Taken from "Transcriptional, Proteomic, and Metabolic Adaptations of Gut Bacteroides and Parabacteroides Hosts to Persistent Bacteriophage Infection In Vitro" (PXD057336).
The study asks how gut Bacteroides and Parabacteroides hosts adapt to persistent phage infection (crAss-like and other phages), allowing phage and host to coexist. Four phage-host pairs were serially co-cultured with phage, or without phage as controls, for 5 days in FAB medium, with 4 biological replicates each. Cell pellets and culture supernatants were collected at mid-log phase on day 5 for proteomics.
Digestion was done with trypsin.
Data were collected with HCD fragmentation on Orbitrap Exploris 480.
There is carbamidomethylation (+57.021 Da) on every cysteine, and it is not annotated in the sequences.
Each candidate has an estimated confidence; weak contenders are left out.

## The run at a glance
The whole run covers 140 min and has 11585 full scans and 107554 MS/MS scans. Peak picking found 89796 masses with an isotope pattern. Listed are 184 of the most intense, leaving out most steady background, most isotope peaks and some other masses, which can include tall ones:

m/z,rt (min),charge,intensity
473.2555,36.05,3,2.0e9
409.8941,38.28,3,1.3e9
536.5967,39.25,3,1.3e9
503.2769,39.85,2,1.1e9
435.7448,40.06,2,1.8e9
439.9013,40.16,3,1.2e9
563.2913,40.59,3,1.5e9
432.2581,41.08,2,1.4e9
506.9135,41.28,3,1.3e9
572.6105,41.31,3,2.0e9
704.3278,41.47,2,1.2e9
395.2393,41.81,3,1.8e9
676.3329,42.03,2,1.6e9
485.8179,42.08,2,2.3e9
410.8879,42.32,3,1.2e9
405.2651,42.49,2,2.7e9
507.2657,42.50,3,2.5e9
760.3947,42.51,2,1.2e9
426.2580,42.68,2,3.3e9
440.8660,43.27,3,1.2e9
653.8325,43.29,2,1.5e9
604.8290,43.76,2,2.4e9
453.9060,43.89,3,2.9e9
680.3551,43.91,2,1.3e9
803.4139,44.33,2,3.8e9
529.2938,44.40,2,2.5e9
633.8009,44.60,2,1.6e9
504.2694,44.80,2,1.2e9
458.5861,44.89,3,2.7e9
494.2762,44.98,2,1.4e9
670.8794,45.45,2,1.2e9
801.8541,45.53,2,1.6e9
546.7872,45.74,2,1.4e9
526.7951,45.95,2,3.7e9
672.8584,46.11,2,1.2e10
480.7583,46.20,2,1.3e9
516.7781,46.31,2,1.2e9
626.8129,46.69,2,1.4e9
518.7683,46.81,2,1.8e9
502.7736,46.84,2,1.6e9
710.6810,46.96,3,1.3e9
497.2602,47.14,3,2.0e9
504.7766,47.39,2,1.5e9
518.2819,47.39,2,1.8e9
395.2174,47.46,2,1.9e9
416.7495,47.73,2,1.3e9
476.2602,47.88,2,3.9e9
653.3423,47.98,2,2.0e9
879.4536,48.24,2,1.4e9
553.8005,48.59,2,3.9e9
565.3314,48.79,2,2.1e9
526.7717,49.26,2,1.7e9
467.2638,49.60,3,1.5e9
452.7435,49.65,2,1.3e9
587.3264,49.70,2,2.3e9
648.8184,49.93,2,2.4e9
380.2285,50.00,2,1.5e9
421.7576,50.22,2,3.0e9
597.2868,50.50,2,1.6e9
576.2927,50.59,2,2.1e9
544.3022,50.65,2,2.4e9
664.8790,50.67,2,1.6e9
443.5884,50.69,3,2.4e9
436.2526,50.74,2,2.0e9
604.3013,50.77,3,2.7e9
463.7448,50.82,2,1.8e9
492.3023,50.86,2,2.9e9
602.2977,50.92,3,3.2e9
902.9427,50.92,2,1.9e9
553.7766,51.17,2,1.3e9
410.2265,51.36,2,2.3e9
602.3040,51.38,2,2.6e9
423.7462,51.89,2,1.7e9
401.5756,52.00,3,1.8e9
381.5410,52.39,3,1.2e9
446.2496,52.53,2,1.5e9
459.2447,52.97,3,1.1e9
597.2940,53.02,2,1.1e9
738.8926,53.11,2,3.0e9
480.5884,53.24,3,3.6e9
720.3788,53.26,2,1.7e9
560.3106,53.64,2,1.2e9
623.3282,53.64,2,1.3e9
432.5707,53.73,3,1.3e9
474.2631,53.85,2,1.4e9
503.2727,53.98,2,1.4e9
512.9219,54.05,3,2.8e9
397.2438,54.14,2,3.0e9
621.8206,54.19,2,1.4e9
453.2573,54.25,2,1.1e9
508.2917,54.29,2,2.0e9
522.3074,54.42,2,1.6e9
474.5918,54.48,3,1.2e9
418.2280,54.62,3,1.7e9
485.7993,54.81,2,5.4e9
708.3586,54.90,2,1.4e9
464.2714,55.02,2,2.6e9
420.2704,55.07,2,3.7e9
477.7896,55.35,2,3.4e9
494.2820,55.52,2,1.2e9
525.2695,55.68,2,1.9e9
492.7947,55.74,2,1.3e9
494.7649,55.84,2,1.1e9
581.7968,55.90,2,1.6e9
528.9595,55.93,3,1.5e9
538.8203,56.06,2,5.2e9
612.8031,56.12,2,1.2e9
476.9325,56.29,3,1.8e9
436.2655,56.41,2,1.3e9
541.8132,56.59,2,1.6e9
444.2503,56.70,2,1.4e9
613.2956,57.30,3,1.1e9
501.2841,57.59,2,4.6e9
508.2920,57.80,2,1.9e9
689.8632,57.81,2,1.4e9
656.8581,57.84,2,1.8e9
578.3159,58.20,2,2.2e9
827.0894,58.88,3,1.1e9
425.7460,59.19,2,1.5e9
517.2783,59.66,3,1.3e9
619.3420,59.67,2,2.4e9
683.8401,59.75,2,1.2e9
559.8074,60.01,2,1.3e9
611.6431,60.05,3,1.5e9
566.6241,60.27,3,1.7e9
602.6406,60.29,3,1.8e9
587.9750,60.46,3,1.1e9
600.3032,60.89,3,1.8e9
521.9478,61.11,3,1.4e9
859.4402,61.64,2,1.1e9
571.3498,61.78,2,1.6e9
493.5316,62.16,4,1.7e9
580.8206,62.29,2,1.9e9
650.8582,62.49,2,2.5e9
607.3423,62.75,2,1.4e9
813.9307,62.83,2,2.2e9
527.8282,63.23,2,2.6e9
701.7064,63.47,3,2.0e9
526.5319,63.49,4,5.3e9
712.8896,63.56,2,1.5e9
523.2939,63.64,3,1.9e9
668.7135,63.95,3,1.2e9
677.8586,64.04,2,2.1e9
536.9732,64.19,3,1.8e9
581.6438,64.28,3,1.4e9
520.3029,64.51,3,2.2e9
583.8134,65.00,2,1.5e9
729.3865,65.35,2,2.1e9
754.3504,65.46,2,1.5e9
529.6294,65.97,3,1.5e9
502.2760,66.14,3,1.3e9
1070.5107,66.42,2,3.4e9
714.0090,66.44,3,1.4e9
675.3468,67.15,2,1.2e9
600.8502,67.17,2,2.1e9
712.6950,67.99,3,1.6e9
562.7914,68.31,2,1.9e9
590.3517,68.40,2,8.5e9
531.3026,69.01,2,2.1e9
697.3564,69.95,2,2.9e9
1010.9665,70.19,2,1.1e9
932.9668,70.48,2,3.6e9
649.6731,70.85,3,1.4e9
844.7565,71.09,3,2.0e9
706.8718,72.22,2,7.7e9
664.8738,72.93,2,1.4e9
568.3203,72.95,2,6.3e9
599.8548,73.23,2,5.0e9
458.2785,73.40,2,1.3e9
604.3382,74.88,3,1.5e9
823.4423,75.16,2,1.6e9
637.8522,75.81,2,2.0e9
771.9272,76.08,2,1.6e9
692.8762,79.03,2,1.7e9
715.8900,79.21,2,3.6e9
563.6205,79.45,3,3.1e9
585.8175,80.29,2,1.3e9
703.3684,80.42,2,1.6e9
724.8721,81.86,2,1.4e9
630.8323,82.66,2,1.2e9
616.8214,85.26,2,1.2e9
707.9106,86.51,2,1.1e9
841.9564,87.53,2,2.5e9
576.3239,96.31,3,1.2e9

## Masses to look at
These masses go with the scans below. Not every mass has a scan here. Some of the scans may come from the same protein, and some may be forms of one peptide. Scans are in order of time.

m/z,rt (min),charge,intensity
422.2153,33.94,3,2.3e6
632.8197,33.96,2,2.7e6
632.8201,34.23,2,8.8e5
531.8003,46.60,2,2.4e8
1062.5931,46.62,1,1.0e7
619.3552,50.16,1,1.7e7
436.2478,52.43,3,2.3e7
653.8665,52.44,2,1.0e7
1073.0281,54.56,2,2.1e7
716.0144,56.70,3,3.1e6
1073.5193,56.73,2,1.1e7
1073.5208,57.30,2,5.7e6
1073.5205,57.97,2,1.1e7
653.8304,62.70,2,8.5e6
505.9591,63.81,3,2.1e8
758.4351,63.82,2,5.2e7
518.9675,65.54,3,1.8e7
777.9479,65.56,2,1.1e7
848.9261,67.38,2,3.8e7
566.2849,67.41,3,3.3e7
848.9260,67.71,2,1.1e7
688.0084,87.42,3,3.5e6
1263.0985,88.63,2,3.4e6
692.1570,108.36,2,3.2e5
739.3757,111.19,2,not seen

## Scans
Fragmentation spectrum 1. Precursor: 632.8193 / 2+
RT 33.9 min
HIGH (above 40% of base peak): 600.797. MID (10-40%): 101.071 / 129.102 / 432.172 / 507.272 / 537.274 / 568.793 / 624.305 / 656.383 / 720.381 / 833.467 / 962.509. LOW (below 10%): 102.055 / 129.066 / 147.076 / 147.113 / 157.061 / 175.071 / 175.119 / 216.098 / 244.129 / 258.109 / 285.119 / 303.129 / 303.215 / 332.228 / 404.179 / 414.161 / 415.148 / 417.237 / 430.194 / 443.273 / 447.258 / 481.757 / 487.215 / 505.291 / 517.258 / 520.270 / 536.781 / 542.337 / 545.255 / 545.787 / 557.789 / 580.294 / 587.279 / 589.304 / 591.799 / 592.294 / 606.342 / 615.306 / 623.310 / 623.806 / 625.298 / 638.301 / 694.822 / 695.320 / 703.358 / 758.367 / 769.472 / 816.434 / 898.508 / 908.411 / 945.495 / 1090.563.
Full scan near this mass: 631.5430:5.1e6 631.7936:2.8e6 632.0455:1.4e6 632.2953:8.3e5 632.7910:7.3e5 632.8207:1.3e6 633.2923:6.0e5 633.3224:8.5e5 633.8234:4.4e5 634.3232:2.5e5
Matches:
1. SSQEINVGM(ox)KR, 99%
Source protein: Fibrobacter succinogenes major paralogous domain-containing protein (DWX27_07370, A0A412PB09, Bacteroides intestinalis)
Peak labels:
y1 +R 175.119
y2 +K 303.215
y4 +GM(ox) 507.272
y5 +V 606.342
y6 +N 720.381
y7 +I 833.467
y7²⁺ 417.237
y8 +E 962.509
y8²⁺ 481.757
y9 +Q 1090.563
y9²⁺ 545.787
y10²⁺ +S 589.304
b2 +SS 175.071
b3 +Q 303.129
b4 +E 432.172
b5 +I 545.255
b7 +NV 758.367
y4-CH4SO 443.273
y5-CH4SO 542.337
y6-CH4SO 656.383
y6-NH3 703.358
y7-CH4SO 769.472
y7-NH3 816.434
y8-CH4SO 898.508
y9-H2O²⁺ 536.781
y9-NH3²⁺ 537.274
y10-H2O²⁺ 580.294
b2-H2O 157.061
b3-H2O 285.119
b4-H2O 414.161
b4-NH3 415.148
a2 147.076
a4 404.179
a5 517.258
precursor-NH3²⁺ 624.305
int SQ 216.098
int QE 258.109
immonium Q 101.071
immonium E 102.055

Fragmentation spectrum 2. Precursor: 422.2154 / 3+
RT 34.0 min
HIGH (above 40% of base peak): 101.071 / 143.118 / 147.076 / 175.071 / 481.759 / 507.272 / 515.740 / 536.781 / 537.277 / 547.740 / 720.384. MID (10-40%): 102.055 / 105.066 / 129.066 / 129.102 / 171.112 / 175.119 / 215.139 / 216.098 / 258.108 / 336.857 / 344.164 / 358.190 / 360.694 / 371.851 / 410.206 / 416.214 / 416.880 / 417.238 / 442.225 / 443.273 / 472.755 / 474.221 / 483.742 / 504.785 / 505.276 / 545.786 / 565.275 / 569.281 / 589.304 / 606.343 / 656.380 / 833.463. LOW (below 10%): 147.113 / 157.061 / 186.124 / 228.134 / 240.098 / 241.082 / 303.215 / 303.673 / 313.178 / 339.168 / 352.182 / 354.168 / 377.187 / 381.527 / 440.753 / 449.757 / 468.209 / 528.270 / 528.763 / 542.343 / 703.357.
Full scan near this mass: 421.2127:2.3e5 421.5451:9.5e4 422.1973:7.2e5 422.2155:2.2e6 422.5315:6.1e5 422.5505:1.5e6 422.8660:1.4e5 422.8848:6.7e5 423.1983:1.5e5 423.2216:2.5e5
The same neutral mass as scan 1, in a different charge state and at about the same time. Shared peaks include scan 1's y4, y5, y6, y7, y7²⁺, y8²⁺, y9²⁺ and y10²⁺.
Matches:
1. SSQEINVGM(ox)KR, 99%
Source protein: Fibrobacter succinogenes major paralogous domain-containing protein (DWX27_07370, A0A412PB09, Bacteroides intestinalis)
Peak labels:
y1 +R 175.119
y2 +K 303.215
y4 +GM(ox) 507.272
y5 +V 606.343
y5²⁺ 303.673
y6 +N 720.384
y6²⁺ 360.694
y7 +I 833.463
y7²⁺ 417.238
y8²⁺ +E 481.759
y9²⁺ +Q 545.786
y10²⁺ +S 589.304
b2 +SS 175.071
y4-CH4SO 443.273
y5-CH4SO 542.343
y6-CH4SO 656.380
y6-NH3 703.357
y6-NH3²⁺ 352.182
y8-CH4SO²⁺ 449.757
y8-H2O²⁺ 472.755
y9-H2O²⁺ 536.781
y9-NH3²⁺ 537.277
b2-H2O 157.061
a2 147.076
precursor-H2O³⁺ 416.214
int SQ 216.098
int IN 228.134
int QE-H2O 240.098
int QE 258.108
immonium Q 101.071
immonium E 102.055

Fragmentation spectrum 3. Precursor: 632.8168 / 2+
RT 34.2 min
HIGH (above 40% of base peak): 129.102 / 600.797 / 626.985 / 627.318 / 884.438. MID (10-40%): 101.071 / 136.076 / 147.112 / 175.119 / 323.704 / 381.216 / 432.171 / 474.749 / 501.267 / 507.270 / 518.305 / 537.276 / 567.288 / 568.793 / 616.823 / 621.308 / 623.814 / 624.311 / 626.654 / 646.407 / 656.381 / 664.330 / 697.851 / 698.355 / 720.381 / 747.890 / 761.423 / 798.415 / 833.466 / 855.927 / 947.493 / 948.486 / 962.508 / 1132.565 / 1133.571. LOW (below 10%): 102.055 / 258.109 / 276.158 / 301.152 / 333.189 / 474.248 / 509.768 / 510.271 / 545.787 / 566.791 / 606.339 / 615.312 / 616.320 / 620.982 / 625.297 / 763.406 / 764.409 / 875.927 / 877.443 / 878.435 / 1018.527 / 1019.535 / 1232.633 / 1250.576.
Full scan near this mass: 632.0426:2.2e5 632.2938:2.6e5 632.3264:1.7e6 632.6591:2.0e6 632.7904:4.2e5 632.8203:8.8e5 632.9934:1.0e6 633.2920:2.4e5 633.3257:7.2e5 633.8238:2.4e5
Same precursor as scan 1 and at about the same time. Recurring here: that scan's b4, y1, y4, y5, y6, y7, y8 and y9²⁺.
Matches:
1. SSQEINVGM(ox)KR, 99%
Source protein: Fibrobacter succinogenes major paralogous domain-containing protein (DWX27_07370, A0A412PB09, Bacteroides intestinalis)
Peak labels:
y1 +R 175.119
y4 +GM(ox)K 507.270
y5 +V 606.339
y6 +N 720.381
y7 +I 833.466
y8 +E 962.508
y9²⁺ +Q 545.787
b4 432.171
y6-CH4SO 656.381
y9-NH3²⁺ 537.276
precursor-H2O²⁺ 623.814
precursor-NH3²⁺ 624.311
immonium Q 101.071
immonium E 102.055

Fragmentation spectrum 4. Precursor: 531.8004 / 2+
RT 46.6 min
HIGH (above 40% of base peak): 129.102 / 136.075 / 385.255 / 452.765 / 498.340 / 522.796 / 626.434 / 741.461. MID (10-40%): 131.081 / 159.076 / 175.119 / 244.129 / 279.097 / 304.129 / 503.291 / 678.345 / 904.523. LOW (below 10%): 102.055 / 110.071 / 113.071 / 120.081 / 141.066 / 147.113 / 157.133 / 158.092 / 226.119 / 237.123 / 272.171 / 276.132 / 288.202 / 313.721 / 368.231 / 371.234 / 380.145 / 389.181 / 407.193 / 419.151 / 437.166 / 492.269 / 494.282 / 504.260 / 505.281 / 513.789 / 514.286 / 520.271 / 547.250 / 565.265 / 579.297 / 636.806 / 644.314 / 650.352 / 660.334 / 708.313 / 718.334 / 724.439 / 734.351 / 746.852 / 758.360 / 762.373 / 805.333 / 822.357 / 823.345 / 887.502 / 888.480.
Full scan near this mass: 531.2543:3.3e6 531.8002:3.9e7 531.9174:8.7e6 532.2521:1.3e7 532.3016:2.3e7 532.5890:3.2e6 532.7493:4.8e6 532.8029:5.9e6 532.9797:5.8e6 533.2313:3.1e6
Matches:
1. GTYDKIPIR, 99%
Source protein: Fibrobacter succinogenes major paralogous domain-containing protein (DWX27_07370, A0A412PB09, Bacteroides intestinalis)
Peak labels:
y1 +R 175.119
y2 +I 288.202
y3 +P 385.255
y4 +I 498.340
y5 +K 626.434
y5²⁺ 313.721
y6 +D 741.461
y6²⁺ 371.234
y7 +Y 904.523
y7²⁺ 452.765
y8²⁺ +T 503.291
b2 +GT 159.076
b4 +YD 437.166
b5 +K 565.265
b6 +I 678.345
b8 +PI 888.480
y1-NH3 158.092
y3-NH3 368.231
y6-NH3 724.439
y7-NH3 887.502
y8-H2O²⁺ 494.282
b2-H2O 141.066
b3-H2O 304.129
b4-H2O 419.151
b5-H2O 547.250
b6-H2O 660.334
a2 131.081
a6 650.352
precursor-H2O²⁺ 522.796
int DK 244.129
int YD 279.097
int TYD 380.145
int YDK 407.193
immonium Y 136.075

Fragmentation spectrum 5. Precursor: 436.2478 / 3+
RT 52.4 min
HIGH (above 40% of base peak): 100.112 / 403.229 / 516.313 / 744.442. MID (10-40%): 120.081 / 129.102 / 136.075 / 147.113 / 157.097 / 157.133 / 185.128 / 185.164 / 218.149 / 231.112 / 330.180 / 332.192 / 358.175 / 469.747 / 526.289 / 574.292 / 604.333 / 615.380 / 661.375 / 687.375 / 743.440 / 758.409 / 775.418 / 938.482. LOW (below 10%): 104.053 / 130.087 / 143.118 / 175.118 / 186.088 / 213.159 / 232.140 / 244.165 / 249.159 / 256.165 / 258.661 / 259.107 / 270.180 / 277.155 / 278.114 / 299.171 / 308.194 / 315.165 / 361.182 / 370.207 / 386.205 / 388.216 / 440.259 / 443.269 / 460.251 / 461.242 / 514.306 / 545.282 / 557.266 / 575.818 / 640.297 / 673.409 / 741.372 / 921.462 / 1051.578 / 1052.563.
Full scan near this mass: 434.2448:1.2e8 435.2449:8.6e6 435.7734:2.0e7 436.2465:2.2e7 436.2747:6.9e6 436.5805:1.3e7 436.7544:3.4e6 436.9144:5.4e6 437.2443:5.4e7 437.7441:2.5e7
Matches:
1. VGVIYNFNRPK, 99%
Source protein: Acyloxyacyl hydrolase (DWZ32_15075, A0AB37M9F7, Bacteroides intestinalis)
Peak labels:
y1 +K 147.113
y2 +P 244.165
y4 +NR 514.306
y5 +F 661.375
y6 +N 775.418
y6²⁺ 388.216
y7 +Y 938.482
y7²⁺ 469.747
y8 +I 1051.578
y8²⁺ 526.289
y9²⁺ +V 575.818
y10²⁺ +G 604.333
b2 +VG 157.097
b3 +V 256.165
y1-NH3 130.087
y7-NH3 921.462
a2 129.102
int GVI 270.180
immonium F 120.081
immonium Y 136.075

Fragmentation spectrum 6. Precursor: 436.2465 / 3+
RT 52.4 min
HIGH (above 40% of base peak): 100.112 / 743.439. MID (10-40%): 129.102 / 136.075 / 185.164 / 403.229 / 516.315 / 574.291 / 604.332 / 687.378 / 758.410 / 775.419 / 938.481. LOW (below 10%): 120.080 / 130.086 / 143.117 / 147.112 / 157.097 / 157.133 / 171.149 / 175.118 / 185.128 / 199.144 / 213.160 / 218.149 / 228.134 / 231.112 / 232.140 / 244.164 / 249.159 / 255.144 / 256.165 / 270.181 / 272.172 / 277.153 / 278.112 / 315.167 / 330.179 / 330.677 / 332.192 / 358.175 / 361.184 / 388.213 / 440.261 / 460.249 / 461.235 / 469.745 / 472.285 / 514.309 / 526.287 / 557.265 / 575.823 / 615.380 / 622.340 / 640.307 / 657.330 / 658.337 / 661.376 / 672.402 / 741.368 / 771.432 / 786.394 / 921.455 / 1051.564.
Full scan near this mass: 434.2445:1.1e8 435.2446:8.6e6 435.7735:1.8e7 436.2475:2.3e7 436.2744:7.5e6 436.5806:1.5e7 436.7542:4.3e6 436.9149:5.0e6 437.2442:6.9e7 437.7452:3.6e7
Same precursor as scan 5 and at about the same time. Shared peaks include that scan's y6, y6²⁺, y7, y7²⁺, y8, y8²⁺, y9²⁺ and y10²⁺.
Matches:
1. VGVIYNFNRPK, 99%
Source protein: Acyloxyacyl hydrolase (DWZ32_15075, A0AB37M9F7, Bacteroides intestinalis)
Peak labels:
y1 +K 147.112
y2 +P 244.164
y4 +NR 514.309
y5 +F 661.376
y6 +N 775.419
y6²⁺ 388.213
y7 +Y 938.481
y7²⁺ 469.745
y8 +I 1051.564
y8²⁺ 526.287
y9²⁺ +V 575.823
y10²⁺ +G 604.332
b2 +VG 157.097
b3 +V 256.165
y1-NH3 130.086
y7-NH3 921.455
y7-NH3²⁺ 461.235
a2 129.102
int GVI 270.181
immonium F 120.080
immonium Y 136.075

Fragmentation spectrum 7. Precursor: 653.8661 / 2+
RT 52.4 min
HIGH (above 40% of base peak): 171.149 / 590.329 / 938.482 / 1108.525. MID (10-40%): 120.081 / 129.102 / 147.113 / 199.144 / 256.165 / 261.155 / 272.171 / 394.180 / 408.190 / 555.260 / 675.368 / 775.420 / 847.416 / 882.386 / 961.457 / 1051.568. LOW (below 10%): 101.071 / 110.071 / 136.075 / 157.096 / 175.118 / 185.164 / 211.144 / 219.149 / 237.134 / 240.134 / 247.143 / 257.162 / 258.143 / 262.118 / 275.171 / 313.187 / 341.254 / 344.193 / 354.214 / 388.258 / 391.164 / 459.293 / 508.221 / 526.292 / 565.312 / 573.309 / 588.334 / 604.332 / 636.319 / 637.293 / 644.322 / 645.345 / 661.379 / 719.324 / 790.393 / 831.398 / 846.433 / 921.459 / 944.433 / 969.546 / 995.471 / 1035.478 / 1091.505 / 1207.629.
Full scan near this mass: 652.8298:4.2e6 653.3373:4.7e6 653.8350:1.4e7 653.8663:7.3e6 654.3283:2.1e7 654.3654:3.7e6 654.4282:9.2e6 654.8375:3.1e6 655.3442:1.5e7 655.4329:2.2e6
The same neutral mass as scan 6, at another charge and at about the same time. The peaks in common include scan 6's b3, y1, y5, y6, y7, y8, y8²⁺ and y10²⁺.
Matches:
1. VGVIYNFNRPK, 99%
Source protein: Acyloxyacyl hydrolase (DWZ32_15075, A0AB37M9F7, Bacteroides intestinalis)
Peak labels:
y1 +K 147.113
y5 661.379
y6 +N 775.420
y7 +Y 938.482
y8 +I 1051.568
y8²⁺ 526.292
y10²⁺ +GV 604.332
b2 +VG 157.096
b3 +V 256.165
y7-NH3 921.459
a2 129.102
immonium F 120.081
immonium Y 136.075

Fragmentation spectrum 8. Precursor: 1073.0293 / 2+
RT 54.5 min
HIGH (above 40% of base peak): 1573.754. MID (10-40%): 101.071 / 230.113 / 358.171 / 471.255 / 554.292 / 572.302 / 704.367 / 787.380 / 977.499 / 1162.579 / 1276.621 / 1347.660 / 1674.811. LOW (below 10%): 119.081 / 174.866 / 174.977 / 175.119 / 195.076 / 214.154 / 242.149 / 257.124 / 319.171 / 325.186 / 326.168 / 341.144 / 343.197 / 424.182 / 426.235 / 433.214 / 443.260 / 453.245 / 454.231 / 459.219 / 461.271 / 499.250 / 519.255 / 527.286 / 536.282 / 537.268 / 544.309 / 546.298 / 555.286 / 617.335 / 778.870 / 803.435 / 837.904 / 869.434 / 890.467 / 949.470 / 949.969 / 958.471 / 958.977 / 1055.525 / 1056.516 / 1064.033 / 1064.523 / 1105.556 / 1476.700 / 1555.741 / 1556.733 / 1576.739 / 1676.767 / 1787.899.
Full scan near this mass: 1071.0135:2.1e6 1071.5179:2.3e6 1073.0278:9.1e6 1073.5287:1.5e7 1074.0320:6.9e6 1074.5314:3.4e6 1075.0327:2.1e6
Matches:
1. TQQLTPEANGQSSVSALNGSR, 99%
Source protein: Fibrobacter succinogenes major paralogous domain-containing protein (DWX27_07370, A0A412PB09, Bacteroides intestinalis)
Peak labels:
y1 +R 175.119
y3 +GS 319.171
y4 +N 433.214
y5 +L 546.298
y6 +A 617.335
y7 +S 704.367
y8 +V 803.435
y9 +S 890.467
y10 +S 977.499
y11 +Q 1105.556
y12 +G 1162.579
y13 +N 1276.621
y14 +A 1347.660
y15 +E 1476.700
y16 +P 1573.754
y16²⁺ 787.380
y17 +T 1674.811
y17²⁺ 837.904
y18 +L 1787.899
y19²⁺ +Q 958.471
b2 +TQ 230.113
b3 +Q 358.171
b4 +L 471.255
b5 +T 572.302
b8 +PEA 869.434
y16-H2O 1555.741
y16-NH3 1556.733
y16-NH3²⁺ 778.870
y19-H2O²⁺ 949.470
y19-NH3²⁺ 949.969
b3-NH3 341.144
b4-H2O 453.245
b4-NH3 454.231
b5-H2O 554.292
a4 443.260
a5 544.309
precursor-NH3²⁺ 1064.523
int QL-CO 214.154
int QL 242.149
int QQ 257.124
int QLT-H2O 325.186
int QLT 343.197
immonium Q 101.071
y19²⁺ iso1 958.977

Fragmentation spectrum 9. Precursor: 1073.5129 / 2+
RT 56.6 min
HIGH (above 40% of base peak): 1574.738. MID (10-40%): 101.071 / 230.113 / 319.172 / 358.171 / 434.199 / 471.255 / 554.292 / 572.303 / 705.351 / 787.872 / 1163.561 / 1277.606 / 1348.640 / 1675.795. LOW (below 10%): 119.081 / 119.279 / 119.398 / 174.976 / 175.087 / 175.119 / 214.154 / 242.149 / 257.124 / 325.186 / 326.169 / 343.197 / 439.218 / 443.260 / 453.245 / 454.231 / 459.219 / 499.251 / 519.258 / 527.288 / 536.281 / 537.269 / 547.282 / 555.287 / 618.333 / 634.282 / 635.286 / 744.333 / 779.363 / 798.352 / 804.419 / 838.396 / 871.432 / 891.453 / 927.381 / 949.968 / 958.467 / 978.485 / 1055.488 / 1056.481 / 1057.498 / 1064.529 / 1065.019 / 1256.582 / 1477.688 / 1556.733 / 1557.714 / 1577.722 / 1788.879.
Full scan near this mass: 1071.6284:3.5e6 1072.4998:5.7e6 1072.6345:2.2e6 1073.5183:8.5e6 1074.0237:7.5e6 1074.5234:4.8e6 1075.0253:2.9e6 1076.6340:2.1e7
Relative to scan 8, this peptide measures about 0.97 Da heavier. Recurring here: scan 8's b2, b3, b4, b5, y1 and y3. Moved by the same mass: that scan's y7 to 705.351, y8 to 804.419, y9 to 891.453, y10 to 978.485, y12 to 1163.561.
Matches:
1. TQQLTPEANGQSSVSALN(deam)GSR, 99%
Source protein: Fibrobacter succinogenes major paralogous domain-containing protein (DWX27_07370, A0A412PB09, Bacteroides intestinalis)
Peak labels:
y1 +R 175.119
y3 +GS 319.172
y4 +N(deam) 434.199
y5 +L 547.282
y7 +SA 705.351
y8 +V 804.419
y9 +S 891.453
y10 +S 978.485
y12 +GQ 1163.561
y13 +N 1277.606
y14 +A 1348.640
y15 +E 1477.688
y16 +P 1574.738
y16²⁺ 787.872
y17 +T 1675.795
y17²⁺ 838.396
y18 +L 1788.879
b2 +TQ 230.113
b3 +Q 358.171
b4 +L 471.255
b5 +T 572.303
y16-H2O 1556.733
y16-NH3 1557.714
y16-NH3²⁺ 779.363
y19-H2O²⁺ 949.968
b4-H2O 453.245
b4-NH3 454.231
b5-H2O 554.292
a4 443.260
int QL-CO 214.154
int QL 242.149
int QQ 257.124
int QLT-H2O 325.186
int QLT 343.197
immonium Q 101.071

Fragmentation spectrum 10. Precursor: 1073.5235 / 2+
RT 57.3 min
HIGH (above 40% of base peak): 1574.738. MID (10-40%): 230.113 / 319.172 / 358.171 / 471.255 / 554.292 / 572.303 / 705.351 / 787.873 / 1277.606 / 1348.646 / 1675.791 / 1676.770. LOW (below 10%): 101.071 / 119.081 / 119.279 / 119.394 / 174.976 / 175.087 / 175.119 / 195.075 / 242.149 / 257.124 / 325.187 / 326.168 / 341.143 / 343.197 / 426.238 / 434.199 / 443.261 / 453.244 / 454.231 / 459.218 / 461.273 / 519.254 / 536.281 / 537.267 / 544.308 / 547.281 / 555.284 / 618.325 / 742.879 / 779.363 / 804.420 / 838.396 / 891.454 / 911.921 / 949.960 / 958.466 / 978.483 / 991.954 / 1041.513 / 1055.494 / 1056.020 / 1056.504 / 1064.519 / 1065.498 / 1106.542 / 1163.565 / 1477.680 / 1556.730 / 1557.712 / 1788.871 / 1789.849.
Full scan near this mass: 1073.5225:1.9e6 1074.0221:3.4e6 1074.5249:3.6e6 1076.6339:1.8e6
The same precursor as scan 9. The peaks in common include scan 9's y13, y14, y15, y16, y16²⁺, y17, y17²⁺ and y18.
Matches:
1. TQQLTPEANGQSSVSALN(deam)GSR, 99%
Source protein: Fibrobacter succinogenes major paralogous domain-containing protein (DWX27_07370, A0A412PB09, Bacteroides intestinalis)
Peak labels:
y1 +R 175.119
y3 +GS 319.172
y4 +N(deam) 434.199
y5 +L 547.281
y6 +A 618.325
y7 +S 705.351
y8 +V 804.420
y9 +S 891.454
y10 +S 978.483
y11 +Q 1106.542
y12 +G 1163.565
y13 +N 1277.606
y14 +A 1348.646
y15 +E 1477.680
y16 +P 1574.738
y16²⁺ 787.873
y17 +T 1675.791
y17²⁺ 838.396
y18 +L 1788.871
b2 +TQ 230.113
b3 +Q 358.171
b4 +L 471.255
b5 +T 572.303
y16-H2O 1556.730
y16-NH3 1557.712
y16-NH3²⁺ 779.363
y19-H2O²⁺ 949.960
b3-NH3 341.143
b4-H2O 453.244
b4-NH3 454.231
b5-H2O 554.292
a4 443.261
a5 544.308
precursor-H2O²⁺ 1064.519
int QL 242.149
int QQ 257.124
int QLT-H2O 325.187
int QLT 343.197
immonium Q 101.071

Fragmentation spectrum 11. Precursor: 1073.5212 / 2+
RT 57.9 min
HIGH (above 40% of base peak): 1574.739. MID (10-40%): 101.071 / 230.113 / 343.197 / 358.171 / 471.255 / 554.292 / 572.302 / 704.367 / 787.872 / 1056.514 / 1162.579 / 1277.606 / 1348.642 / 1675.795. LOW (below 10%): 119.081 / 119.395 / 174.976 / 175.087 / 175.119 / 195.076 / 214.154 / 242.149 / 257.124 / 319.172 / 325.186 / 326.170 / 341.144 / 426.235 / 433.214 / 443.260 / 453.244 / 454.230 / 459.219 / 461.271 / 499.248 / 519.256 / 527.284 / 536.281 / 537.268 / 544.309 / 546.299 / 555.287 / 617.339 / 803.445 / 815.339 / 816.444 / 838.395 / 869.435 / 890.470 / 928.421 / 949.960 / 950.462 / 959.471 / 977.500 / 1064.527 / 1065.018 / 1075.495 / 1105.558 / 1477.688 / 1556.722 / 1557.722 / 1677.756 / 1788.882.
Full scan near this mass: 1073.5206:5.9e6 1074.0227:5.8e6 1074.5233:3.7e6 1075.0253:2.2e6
Same precursor as scan 10. A modification may sit on another residue here, which would move the fragments between the two sites. Recurring here: scan 10's y13, y14, y15, y16, y16²⁺, y17, y17²⁺ and y18.
Matches:
1. TQQLTPEAN(deam)GQSSVSALNGSR, 99%
Source protein: Fibrobacter succinogenes major paralogous domain-containing protein (DWX27_07370, A0A412PB09, Bacteroides intestinalis)
Peak labels:
y1 +R 175.119
y3 +GS 319.172
y4 +N 433.214
y5 +L 546.299
y6 +A 617.339
y7 +S 704.367
y9 +SV 890.470
y10 +S 977.500
y11 +Q 1105.558
y12 +G 1162.579
y13 +N(deam) 1277.606
y14 +A 1348.642
y15 +E 1477.688
y16 +P 1574.739
y16²⁺ 787.872
y17 +T 1675.795
y17²⁺ 838.395
y18 +L 1788.882
b2 +TQ 230.113
b3 +Q 358.171
b4 +L 471.255
b5 +T 572.302
b8 +PEA 869.435
y16-H2O 1556.722
y16-NH3 1557.722
y19-H2O²⁺ 949.960
y19-NH3²⁺ 950.462
b3-NH3 341.144
b4-H2O 453.244
b4-NH3 454.230
b5-H2O 554.292
a4 443.260
a5 544.309
int QL-CO 214.154
int QL 242.149
int QQ 257.124
int QLT-H2O 325.186
int QLT 343.197
immonium Q 101.071

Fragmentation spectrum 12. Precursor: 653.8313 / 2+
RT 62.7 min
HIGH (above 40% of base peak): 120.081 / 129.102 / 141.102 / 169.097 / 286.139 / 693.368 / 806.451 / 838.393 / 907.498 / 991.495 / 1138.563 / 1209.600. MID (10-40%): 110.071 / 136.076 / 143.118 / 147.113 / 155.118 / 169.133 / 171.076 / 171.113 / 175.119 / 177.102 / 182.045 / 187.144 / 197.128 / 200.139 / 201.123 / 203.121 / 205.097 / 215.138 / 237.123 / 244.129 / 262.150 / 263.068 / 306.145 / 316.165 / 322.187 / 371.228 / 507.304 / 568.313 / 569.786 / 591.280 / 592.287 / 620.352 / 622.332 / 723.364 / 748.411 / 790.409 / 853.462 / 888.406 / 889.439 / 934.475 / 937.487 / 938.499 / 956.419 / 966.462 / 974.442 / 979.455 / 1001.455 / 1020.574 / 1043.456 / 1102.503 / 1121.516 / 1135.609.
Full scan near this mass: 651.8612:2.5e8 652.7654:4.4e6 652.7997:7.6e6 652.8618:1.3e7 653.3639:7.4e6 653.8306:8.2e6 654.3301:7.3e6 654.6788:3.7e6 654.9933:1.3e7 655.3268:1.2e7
Matches:
1. PAFGGEQQGIFR, 99%
Source protein: Fibrobacter succinogenes major paralogous domain-containing protein (DWX27_07370, A0A412PB09, Bacteroides intestinalis)
Peak labels:
y1 +R 175.119
y2 +F 322.187
y5 +QGI 620.352
y6 +Q 748.411
y8 +GE 934.475
y9 +G 991.495
y10 +F 1138.563
y10²⁺ 569.786
y11 +A 1209.600
b2 +PA 169.097
b3 +F 316.165
a2 141.102
immonium F 120.081

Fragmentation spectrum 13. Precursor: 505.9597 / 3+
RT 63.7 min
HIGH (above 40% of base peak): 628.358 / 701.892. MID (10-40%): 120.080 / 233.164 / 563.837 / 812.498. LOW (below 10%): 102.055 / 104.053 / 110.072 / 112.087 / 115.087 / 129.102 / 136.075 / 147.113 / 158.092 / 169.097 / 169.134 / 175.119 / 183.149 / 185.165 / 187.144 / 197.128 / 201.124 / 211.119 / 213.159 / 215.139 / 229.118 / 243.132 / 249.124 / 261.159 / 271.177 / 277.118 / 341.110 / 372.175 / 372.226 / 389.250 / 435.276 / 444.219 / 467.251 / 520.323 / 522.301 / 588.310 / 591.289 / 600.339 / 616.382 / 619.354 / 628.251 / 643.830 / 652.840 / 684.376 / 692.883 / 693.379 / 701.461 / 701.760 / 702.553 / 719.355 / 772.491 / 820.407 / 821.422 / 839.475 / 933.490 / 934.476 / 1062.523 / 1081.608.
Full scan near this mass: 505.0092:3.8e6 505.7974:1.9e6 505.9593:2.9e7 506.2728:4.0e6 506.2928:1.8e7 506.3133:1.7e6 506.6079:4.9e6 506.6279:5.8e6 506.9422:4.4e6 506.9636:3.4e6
Matches:
1. IFESARPVNITLR, 99%
Source protein: Fibrobacter succinogenes major paralogous domain-containing protein (DWX27_07370, A0A412PB09, Bacteroides intestinalis)
Peak labels:
y1 +R 175.119
y3 +TL 389.250
y5 +NI 616.382
y7 +PV 812.498
y9²⁺ +AR 520.323
y10²⁺ +S 563.837
y11²⁺ +E 628.358
y12²⁺ +F 701.892
b2 +IF 261.159
y1-NH3 158.092
y2-NH3 271.177
y3-NH3 372.226
y11-H2O²⁺ 619.354
y12-H2O²⁺ 692.883
y12-NH3²⁺ 693.379
a2 233.164
int PV-CO 169.134
int IT-CO 187.144
int PV 197.128
int IT 215.139
int FE-CO 249.124
int FE 277.118
int ESAR 444.219
immonium E 102.055
immonium R-NH3 112.087
immonium F 120.080
Apparently also in the isolation window: IVELELTADEKEK (3+, m/z 506.27): y1 147.113, b2 213.159, y6 719.355, y7 820.407, y8 933.490, y9 1062.523

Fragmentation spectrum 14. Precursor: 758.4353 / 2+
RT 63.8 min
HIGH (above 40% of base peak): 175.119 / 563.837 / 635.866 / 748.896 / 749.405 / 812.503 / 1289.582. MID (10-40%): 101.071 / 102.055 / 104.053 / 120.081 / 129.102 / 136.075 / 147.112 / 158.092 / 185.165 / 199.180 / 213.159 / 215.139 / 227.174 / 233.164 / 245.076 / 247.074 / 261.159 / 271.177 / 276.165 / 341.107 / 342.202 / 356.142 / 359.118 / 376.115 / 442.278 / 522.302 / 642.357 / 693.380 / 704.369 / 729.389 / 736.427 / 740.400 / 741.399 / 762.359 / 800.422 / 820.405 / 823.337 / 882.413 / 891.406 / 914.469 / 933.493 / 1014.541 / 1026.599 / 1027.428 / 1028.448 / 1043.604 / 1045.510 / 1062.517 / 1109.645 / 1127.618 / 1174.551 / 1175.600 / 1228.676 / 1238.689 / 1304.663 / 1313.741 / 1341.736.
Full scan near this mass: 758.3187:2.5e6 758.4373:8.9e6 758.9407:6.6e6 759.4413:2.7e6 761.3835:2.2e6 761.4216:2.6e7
Same neutral mass as scan 13, in a different charge state and at about the same time. The peaks in common include that scan's b2, y1, y7 and y10²⁺.
Matches:
1. IFESARPVNITLR, 99%
Source protein: Fibrobacter succinogenes major paralogous domain-containing protein (DWX27_07370, A0A412PB09, Bacteroides intestinalis)
Peak labels:
y1 +R 175.119
y7 812.503
y10²⁺ +SAR 563.837
b2 +IF 261.159
b6 704.369
b9 +PVN 1014.541
b10 +I 1127.618
b11 +T 1228.676
b12 +L 1341.736
y1-NH3 158.092
y2-NH3 271.177
y10-NH3 1109.645
y11-NH3 1238.689
y12-NH3²⁺ 693.380
a2 233.164
immonium E 102.055
immonium F 120.081

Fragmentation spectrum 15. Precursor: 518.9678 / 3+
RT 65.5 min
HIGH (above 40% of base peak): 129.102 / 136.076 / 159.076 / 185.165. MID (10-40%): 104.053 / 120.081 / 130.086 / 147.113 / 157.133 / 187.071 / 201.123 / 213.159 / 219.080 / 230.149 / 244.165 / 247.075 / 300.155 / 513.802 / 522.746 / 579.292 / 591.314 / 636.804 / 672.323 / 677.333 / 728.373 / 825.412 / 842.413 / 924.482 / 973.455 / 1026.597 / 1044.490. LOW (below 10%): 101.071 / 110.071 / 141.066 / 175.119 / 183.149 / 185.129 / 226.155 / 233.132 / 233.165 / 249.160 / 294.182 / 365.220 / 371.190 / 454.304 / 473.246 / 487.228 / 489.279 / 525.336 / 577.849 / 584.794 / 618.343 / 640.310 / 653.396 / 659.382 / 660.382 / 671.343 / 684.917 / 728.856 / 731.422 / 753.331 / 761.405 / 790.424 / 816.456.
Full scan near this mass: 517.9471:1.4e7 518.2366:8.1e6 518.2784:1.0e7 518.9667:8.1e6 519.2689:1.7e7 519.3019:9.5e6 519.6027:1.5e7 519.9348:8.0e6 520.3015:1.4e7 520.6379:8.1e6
Matches:
1. DALTKPLYQAPIPK, 99%
Source protein: Acyloxyacyl hydrolase (DWZ32_15075, A0AB37M9F7, Bacteroides intestinalis)
Peak labels:
y1 +K 147.113
y2 +P 244.165
y4 +PI 454.304
y5 +A 525.336
y6 +Q 653.396
y7 +Y 816.456
y9 +PL 1026.597
y9²⁺ 513.802
y10²⁺ +K 577.849
y12²⁺ +LT 684.917
b2 +DA 187.071
b3 +L 300.155
y1-H2O 129.102
y1-NH3 130.086
y2-H2O 226.155
b11-NH3²⁺ 591.314
a2 159.076
immonium Q 101.071
immonium Y 136.076
Apparently also in the isolation window: VLADLAMNHPEAFK (3+, m/z 519.27): b2 213.159, y2 294.182, y3 365.220, y6 728.373, y7 842.413, y8 973.455, y9 1044.490

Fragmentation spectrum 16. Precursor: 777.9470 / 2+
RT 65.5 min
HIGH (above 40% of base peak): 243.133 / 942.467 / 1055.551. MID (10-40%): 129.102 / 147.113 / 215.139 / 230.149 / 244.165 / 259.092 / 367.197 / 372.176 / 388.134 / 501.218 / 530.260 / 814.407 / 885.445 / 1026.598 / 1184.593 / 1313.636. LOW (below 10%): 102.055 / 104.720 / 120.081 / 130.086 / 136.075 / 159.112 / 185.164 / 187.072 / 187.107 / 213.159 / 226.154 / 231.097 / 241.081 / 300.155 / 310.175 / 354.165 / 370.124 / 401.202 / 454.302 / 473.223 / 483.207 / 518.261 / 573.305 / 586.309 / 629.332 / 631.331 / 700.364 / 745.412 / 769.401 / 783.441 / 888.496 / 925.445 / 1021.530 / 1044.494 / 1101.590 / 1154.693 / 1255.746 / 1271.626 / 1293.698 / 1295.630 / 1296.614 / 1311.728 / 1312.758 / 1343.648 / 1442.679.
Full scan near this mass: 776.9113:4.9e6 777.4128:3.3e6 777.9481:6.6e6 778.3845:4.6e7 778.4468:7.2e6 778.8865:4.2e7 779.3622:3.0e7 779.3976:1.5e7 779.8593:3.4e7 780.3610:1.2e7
Same neutral mass as scan 15, in a different charge state and at about the same time. Shared peaks include that scan's b2, b3, y1, y2, y4 and y9.
Matches:
1. DALTKPLYQAPIPK, 99%
Source protein: Acyloxyacyl hydrolase (DWZ32_15075, A0AB37M9F7, Bacteroides intestinalis)
Peak labels:
y1 +K 147.113
y2 +P 244.165
y4 +PI 454.302
y9 1026.598
y10 +K 1154.693
y11 +T 1255.746
b2 +DA 187.072
b3 +L 300.155
b4 +T 401.202
b10 1101.590
b12 +PI 1311.728
y1-H2O 129.102
y1-NH3 130.086
y2-H2O 226.154
immonium Y 136.075
Apparently also in the isolation window: IEEELGANAVYGYK (2+, m/z 778.38): b2 243.133, y2 310.175, y3 367.197, b3 372.176, b4 501.218, y4 530.260, y5 629.332, y6 700.364, y7 814.407, y8 885.445, y9 942.467, y10 1055.551, y11 1184.593, y12 1313.636, y13 1442.679

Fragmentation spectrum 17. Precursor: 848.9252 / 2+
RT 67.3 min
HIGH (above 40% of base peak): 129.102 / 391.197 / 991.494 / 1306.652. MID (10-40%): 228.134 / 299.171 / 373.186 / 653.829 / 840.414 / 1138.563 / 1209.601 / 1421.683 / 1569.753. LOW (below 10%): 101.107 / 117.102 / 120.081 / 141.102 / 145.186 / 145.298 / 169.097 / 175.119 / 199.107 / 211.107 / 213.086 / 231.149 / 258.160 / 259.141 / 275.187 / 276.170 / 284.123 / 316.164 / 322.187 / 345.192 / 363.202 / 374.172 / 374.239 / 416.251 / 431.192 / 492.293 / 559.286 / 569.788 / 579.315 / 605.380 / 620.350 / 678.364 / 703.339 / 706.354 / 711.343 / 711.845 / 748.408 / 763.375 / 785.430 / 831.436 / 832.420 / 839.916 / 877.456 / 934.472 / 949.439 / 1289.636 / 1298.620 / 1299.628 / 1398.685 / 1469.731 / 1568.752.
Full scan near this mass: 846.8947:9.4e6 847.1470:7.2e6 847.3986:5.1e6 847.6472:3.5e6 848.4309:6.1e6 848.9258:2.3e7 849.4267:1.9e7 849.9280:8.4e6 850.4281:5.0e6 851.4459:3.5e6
Against scan 12, this peptide measures about 390.19 Da heavier. Shared peaks include scan 12's y2, y5, y6, y8, y9, y10, y10²⁺ and y11. Shifted by that mass: scan 12's b2 to 559.286 (b5 here), b3 to 706.354 (b6 here).
Matches:
1. KFDPAFGGEQQGIFR, 99%
Source protein: Fibrobacter succinogenes major paralogous domain-containing protein (DWX27_07370, A0A412PB09, Bacteroides intestinalis)
Peak labels:
y1 +R 175.119
y2 +F 322.187
y4 +GI 492.293
y5 +Q 620.350
y6 +Q 748.408
y7 +E 877.456
y8 +G 934.472
y9 +G 991.494
y10 +F 1138.563
y10²⁺ 569.788
y11 +A 1209.601
y12 +P 1306.652
y12²⁺ 653.829
y13 +D 1421.683
y13²⁺ 711.343
y14 +F 1568.752
b2 +KF 276.170
b3 +D 391.197
b5 +PA 559.286
b6 +F 706.354
b7 +G 763.375
b9 +GE 949.439
y12-NH3 1289.636
b2-H2O 258.160
b2-NH3 259.141
b3-H2O 373.186
b3-NH3 374.172
a1 101.107
a3 363.202
a6 678.364
precursor-H2O²⁺ 839.916
precursor-NH3²⁺ 840.414
int PA-CO 141.102
int PA 169.097
int DP 213.086
int DPA 284.123
int QGI 299.171
int PAF 316.164
int FDPA 431.192
immonium F 120.081
y13²⁺ iso1 711.845
y14 iso1 1569.753

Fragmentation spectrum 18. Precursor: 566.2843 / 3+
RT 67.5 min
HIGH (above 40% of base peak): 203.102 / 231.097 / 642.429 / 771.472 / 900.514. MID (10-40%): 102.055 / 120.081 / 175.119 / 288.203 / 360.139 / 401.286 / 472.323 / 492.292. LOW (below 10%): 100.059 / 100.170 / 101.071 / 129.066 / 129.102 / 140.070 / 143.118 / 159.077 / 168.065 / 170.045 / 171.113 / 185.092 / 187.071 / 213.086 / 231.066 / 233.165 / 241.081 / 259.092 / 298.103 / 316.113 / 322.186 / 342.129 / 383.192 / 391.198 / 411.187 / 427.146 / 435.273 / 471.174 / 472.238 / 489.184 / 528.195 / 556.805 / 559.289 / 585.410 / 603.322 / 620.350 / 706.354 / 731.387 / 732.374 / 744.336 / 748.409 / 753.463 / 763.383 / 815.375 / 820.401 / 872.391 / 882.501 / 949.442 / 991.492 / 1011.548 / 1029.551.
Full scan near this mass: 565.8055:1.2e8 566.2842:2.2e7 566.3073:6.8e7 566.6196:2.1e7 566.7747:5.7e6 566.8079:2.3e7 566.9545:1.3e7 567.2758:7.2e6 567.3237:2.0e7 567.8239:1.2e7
Same neutral mass as scan 17, at another charge and at about the same time. Recurring here: scan 17's b7, b9, y1, y2, y4, y5, y6 and y9.
Matches:
1. KFDPAFGGEQQGIFR, 90%
Source protein: Fibrobacter succinogenes major paralogous domain-containing protein (DWX27_07370, A0A412PB09, Bacteroides intestinalis)
Peak labels:
y1 +R 175.119
y2 +F 322.186
y3 +I 435.273
y4 +G 492.292
y5 +Q 620.350
y6 +Q 748.409
y9 +GGE 991.492
b3 +KFD 391.198
b5 +PA 559.289
b6 +F 706.354
b7 +G 763.383
b8 +G 820.401
b9 +E 949.442
y5-NH3 603.322
y6-NH3 731.387
immonium Q 101.071
immonium E 102.055
immonium F 120.081
Apparently also in the isolation window: TEEEGLALIR (2+, m/z 565.80): b2 231.097, y2 288.203, b3 360.139, y3 401.286, y4 472.323, b4 489.184, y5 585.410, y6 642.429, y7 771.472, y8 900.514, y9 1029.551

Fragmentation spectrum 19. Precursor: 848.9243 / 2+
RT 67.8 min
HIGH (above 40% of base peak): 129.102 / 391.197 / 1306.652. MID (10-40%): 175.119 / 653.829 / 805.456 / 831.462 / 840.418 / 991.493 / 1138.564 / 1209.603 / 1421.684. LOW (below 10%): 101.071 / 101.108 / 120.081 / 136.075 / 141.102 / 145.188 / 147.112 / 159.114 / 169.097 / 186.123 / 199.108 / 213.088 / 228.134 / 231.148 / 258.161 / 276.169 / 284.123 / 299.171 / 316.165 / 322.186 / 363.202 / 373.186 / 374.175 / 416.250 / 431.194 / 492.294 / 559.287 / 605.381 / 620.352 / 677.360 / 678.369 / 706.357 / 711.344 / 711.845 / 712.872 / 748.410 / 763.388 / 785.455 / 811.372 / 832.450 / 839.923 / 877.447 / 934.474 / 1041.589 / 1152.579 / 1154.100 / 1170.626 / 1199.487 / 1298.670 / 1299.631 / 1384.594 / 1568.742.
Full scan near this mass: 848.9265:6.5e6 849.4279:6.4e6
Same precursor as scan 17 and at about the same time. Recurring here: that scan's y9, y10, y11, y12, y12²⁺, y13, y13²⁺ and y14.
Matches:
1. KFDPAFGGEQQGIFR, 99%
Source protein: Fibrobacter succinogenes major paralogous domain-containing protein (DWX27_07370, A0A412PB09, Bacteroides intestinalis)
Peak labels:
y1 +R 175.119
y2 +F 322.186
y4 +GI 492.294
y5 +Q 620.352
y6 +Q 748.410
y7 +E 877.447
y8 +G 934.474
y9 +G 991.493
y10 +F 1138.564
y11 +A 1209.603
y12 +P 1306.652
y12²⁺ 653.829
y13 +D 1421.684
y13²⁺ 711.344
y14 +F 1568.742
b2 +KF 276.169
b3 +D 391.197
b5 +PA 559.287
b6 +F 706.357
b7 +G 763.388
b2-H2O 258.161
b3-H2O 373.186
b3-NH3 374.175
a1 101.108
a3 363.202
precursor-H2O²⁺ 839.923
precursor-NH3²⁺ 840.418
int PA-CO 141.102
int PA 169.097
int DP 213.088
int DPA 284.123
int QGI 299.171
int PAF 316.165
int FDPA 431.194
immonium Q 101.071
immonium F 120.081
y13²⁺ iso1 711.845

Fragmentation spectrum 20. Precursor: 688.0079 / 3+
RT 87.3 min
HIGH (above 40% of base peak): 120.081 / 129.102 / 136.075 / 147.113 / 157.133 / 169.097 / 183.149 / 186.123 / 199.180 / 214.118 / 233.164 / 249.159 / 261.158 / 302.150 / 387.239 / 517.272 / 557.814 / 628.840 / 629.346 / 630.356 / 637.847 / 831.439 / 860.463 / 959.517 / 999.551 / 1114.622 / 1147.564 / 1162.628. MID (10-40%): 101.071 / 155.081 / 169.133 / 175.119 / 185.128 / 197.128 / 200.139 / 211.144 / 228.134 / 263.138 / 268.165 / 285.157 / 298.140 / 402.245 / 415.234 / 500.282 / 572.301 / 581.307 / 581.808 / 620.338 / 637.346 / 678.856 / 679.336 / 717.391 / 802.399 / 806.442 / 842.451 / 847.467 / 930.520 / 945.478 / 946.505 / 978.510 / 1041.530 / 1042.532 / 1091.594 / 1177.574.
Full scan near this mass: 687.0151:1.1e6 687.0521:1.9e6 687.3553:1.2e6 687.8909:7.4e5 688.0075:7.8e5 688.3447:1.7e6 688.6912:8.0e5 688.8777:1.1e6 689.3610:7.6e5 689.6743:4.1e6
Matches: no confident match

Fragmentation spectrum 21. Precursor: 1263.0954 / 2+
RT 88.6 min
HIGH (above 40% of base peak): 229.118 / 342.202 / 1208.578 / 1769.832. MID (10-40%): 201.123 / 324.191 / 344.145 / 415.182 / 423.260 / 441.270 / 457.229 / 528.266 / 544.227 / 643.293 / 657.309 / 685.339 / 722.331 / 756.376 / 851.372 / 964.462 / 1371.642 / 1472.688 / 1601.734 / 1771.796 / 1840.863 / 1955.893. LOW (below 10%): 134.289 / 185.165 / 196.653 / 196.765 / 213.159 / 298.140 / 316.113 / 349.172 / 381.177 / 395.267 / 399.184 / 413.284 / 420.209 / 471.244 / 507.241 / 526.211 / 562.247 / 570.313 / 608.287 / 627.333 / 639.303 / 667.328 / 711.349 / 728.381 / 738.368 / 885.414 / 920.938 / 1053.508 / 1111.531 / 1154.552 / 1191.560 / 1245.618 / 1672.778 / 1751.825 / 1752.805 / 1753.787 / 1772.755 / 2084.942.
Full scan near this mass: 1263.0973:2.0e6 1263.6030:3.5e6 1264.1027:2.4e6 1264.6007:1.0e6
Matches:
1. EVIVEDAPAETYPFIENTSASDK, 99%
Source protein: Fibrobacter succinogenes major paralogous domain-containing protein (DWX27_07370, A0A412PB09, Bacteroides intestinalis)
Peak labels:
y3 +SDK 349.172
y4 +A 420.209
y5 +S 507.241
y6 +T 608.287
y7 +N 722.331
y8 +E 851.372
y9 +I 964.462
y10 +F 1111.531
y11 +P 1208.578
y12 +Y 1371.642
y13 +T 1472.688
y14 +E 1601.734
y15 +A 1672.778
y16 +P 1769.832
y16²⁺ 885.414
y17 +A 1840.863
y17²⁺ 920.938
y18 +D 1955.893
y19 +E 2084.942
b2 +EV 229.118
b3 +I 342.202
b4 +V 441.270
b5 +E 570.313
b6 +D 685.339
b7 +A 756.376
b10 +PAE 1053.508
b11 +T 1154.552
y11-NH3 1191.560
y16-H2O 1751.825
y16-NH3 1752.805
b3-H2O 324.191
b4-H2O 423.260
b6-H2O 667.328
b7-H2O 738.368
a2 201.123
a7 728.381
int VI-CO 185.165
int VI 213.159
int PAE 298.140
int EDA 316.113
int VED 344.145
int PAET 399.184
int VEDA 415.182
int IVED 457.229
int PAETY 562.247

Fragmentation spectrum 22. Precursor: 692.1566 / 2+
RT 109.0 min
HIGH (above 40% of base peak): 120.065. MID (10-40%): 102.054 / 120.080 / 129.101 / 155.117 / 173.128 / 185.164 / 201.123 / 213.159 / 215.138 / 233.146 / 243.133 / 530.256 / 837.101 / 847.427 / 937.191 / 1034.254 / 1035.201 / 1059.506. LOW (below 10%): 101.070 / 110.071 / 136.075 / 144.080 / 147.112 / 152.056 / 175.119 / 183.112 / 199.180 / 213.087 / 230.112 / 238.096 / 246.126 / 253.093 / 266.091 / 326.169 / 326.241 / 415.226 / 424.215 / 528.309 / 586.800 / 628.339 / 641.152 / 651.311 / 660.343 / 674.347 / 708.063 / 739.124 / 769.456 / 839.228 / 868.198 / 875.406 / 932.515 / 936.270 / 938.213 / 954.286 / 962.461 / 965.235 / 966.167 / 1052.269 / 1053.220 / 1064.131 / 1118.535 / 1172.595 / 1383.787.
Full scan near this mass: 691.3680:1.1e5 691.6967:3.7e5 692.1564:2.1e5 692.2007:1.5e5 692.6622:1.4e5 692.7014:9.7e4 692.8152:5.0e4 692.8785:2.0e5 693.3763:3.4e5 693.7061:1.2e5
Matches: unassigned
A peptide near this m/z would explain some peaks: VILPDPVFNDQK (2+, m/z 692.87): y1 147.112, b2 213.159, b3 326.241, y5 651.311, y7 847.427, y8 962.461, y9 1059.506, y10 1172.595

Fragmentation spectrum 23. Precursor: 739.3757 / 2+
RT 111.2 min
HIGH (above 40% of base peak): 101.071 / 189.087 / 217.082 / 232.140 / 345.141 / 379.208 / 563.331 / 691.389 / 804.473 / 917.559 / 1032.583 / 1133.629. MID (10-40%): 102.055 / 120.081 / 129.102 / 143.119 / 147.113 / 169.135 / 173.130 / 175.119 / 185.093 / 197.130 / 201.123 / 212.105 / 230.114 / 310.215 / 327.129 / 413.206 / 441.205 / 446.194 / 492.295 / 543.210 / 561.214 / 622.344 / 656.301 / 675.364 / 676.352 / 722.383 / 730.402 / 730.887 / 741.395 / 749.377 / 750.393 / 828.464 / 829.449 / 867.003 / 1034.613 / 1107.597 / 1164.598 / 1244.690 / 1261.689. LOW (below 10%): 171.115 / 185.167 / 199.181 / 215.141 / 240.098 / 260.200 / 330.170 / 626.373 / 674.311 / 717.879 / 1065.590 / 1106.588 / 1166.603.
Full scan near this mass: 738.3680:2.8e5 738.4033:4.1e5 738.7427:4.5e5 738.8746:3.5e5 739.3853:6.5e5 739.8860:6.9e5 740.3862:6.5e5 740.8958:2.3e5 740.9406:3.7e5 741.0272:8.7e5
Matches: not identified
A peptide near this m/z would explain some peaks: SEQTDLLQALFGR (2+, m/z 739.39): y1 175.119, b2 217.082, y2 232.140, b3 345.141, y3 379.208, y4 492.295, b5 561.214, y5 563.331, y6 691.389, y7 804.473, y8 917.559, y9 1032.583, y10 1133.629, y11 1261.689

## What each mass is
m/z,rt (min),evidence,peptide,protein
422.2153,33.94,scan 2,SSQEINVGM(ox)KR,Fibrobacter succinogenes major paralogous domain-containing protein (A0A412PB09)
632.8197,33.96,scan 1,SSQEINVGM(ox)KR,Fibrobacter succinogenes major paralogous domain-containing protein (A0A412PB09)
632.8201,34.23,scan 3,SSQEINVGM(ox)KR,Fibrobacter succinogenes major paralogous domain-containing protein (A0A412PB09)
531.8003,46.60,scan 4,GTYDKIPIR,Fibrobacter succinogenes major paralogous domain-containing protein (A0A412PB09)
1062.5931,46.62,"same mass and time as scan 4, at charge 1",GTYDKIPIR,Fibrobacter succinogenes major paralogous domain-containing protein (A0A412PB09)
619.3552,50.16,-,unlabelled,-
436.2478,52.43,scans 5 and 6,VGVIYNFNRPK,Acyloxyacyl hydrolase (A0AB37M9F7)
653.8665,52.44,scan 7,VGVIYNFNRPK,Acyloxyacyl hydrolase (A0AB37M9F7)
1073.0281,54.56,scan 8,TQQLTPEANGQSSVSALNGSR,Fibrobacter succinogenes major paralogous domain-containing protein (A0A412PB09)
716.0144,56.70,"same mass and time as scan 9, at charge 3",TQQLTPEANGQSSVSALN(deam)GSR,Fibrobacter succinogenes major paralogous domain-containing protein (A0A412PB09)
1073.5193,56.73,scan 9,TQQLTPEANGQSSVSALN(deam)GSR,Fibrobacter succinogenes major paralogous domain-containing protein (A0A412PB09)
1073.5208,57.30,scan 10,TQQLTPEANGQSSVSALN(deam)GSR,Fibrobacter succinogenes major paralogous domain-containing protein (A0A412PB09)
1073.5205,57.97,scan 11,TQQLTPEAN(deam)GQSSVSALNGSR,Fibrobacter succinogenes major paralogous domain-containing protein (A0A412PB09)
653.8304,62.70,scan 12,PAFGGEQQGIFR,Fibrobacter succinogenes major paralogous domain-containing protein (A0A412PB09)
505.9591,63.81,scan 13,IFESARPVNITLR,Fibrobacter succinogenes major paralogous domain-containing protein (A0A412PB09)
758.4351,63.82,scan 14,IFESARPVNITLR,Fibrobacter succinogenes major paralogous domain-containing protein (A0A412PB09)
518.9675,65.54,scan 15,DALTKPLYQAPIPK,Acyloxyacyl hydrolase (A0AB37M9F7)
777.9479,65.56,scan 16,DALTKPLYQAPIPK,Acyloxyacyl hydrolase (A0AB37M9F7)
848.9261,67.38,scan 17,KFDPAFGGEQQGIFR,Fibrobacter succinogenes major paralogous domain-containing protein (A0A412PB09)
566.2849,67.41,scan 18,KFDPAFGGEQQGIFR,Fibrobacter succinogenes major paralogous domain-containing protein (A0A412PB09)
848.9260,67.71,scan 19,KFDPAFGGEQQGIFR,Fibrobacter succinogenes major paralogous domain-containing protein (A0A412PB09)
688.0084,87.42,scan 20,unlabelled,-
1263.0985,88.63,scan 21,EVIVEDAPAETYPFIENTSASDK,Fibrobacter succinogenes major paralogous domain-containing protein (A0A412PB09)
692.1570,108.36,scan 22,unlabelled,-
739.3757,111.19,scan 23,unlabelled,-

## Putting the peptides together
- Scans 1, 2, 3, 4, 8, 9, 10, 11, 12, 13, 14, 17, 18, 19 and 21: 7 peptides of Fibrobacter succinogenes major paralogous domain-containing protein (DWX27_07370, A0A412PB09, Bacteroides intestinalis). These scans cover residues 71-91, 144-154, 173-195 and 202-238 of its 628 residues.
- Scans 5, 6, 7, 15 and 16: 2 peptides of Acyloxyacyl hydrolase (DWZ32_15075, A0AB37M9F7, Bacteroides intestinalis). These scans cover residues 223-247 of its 416 residues.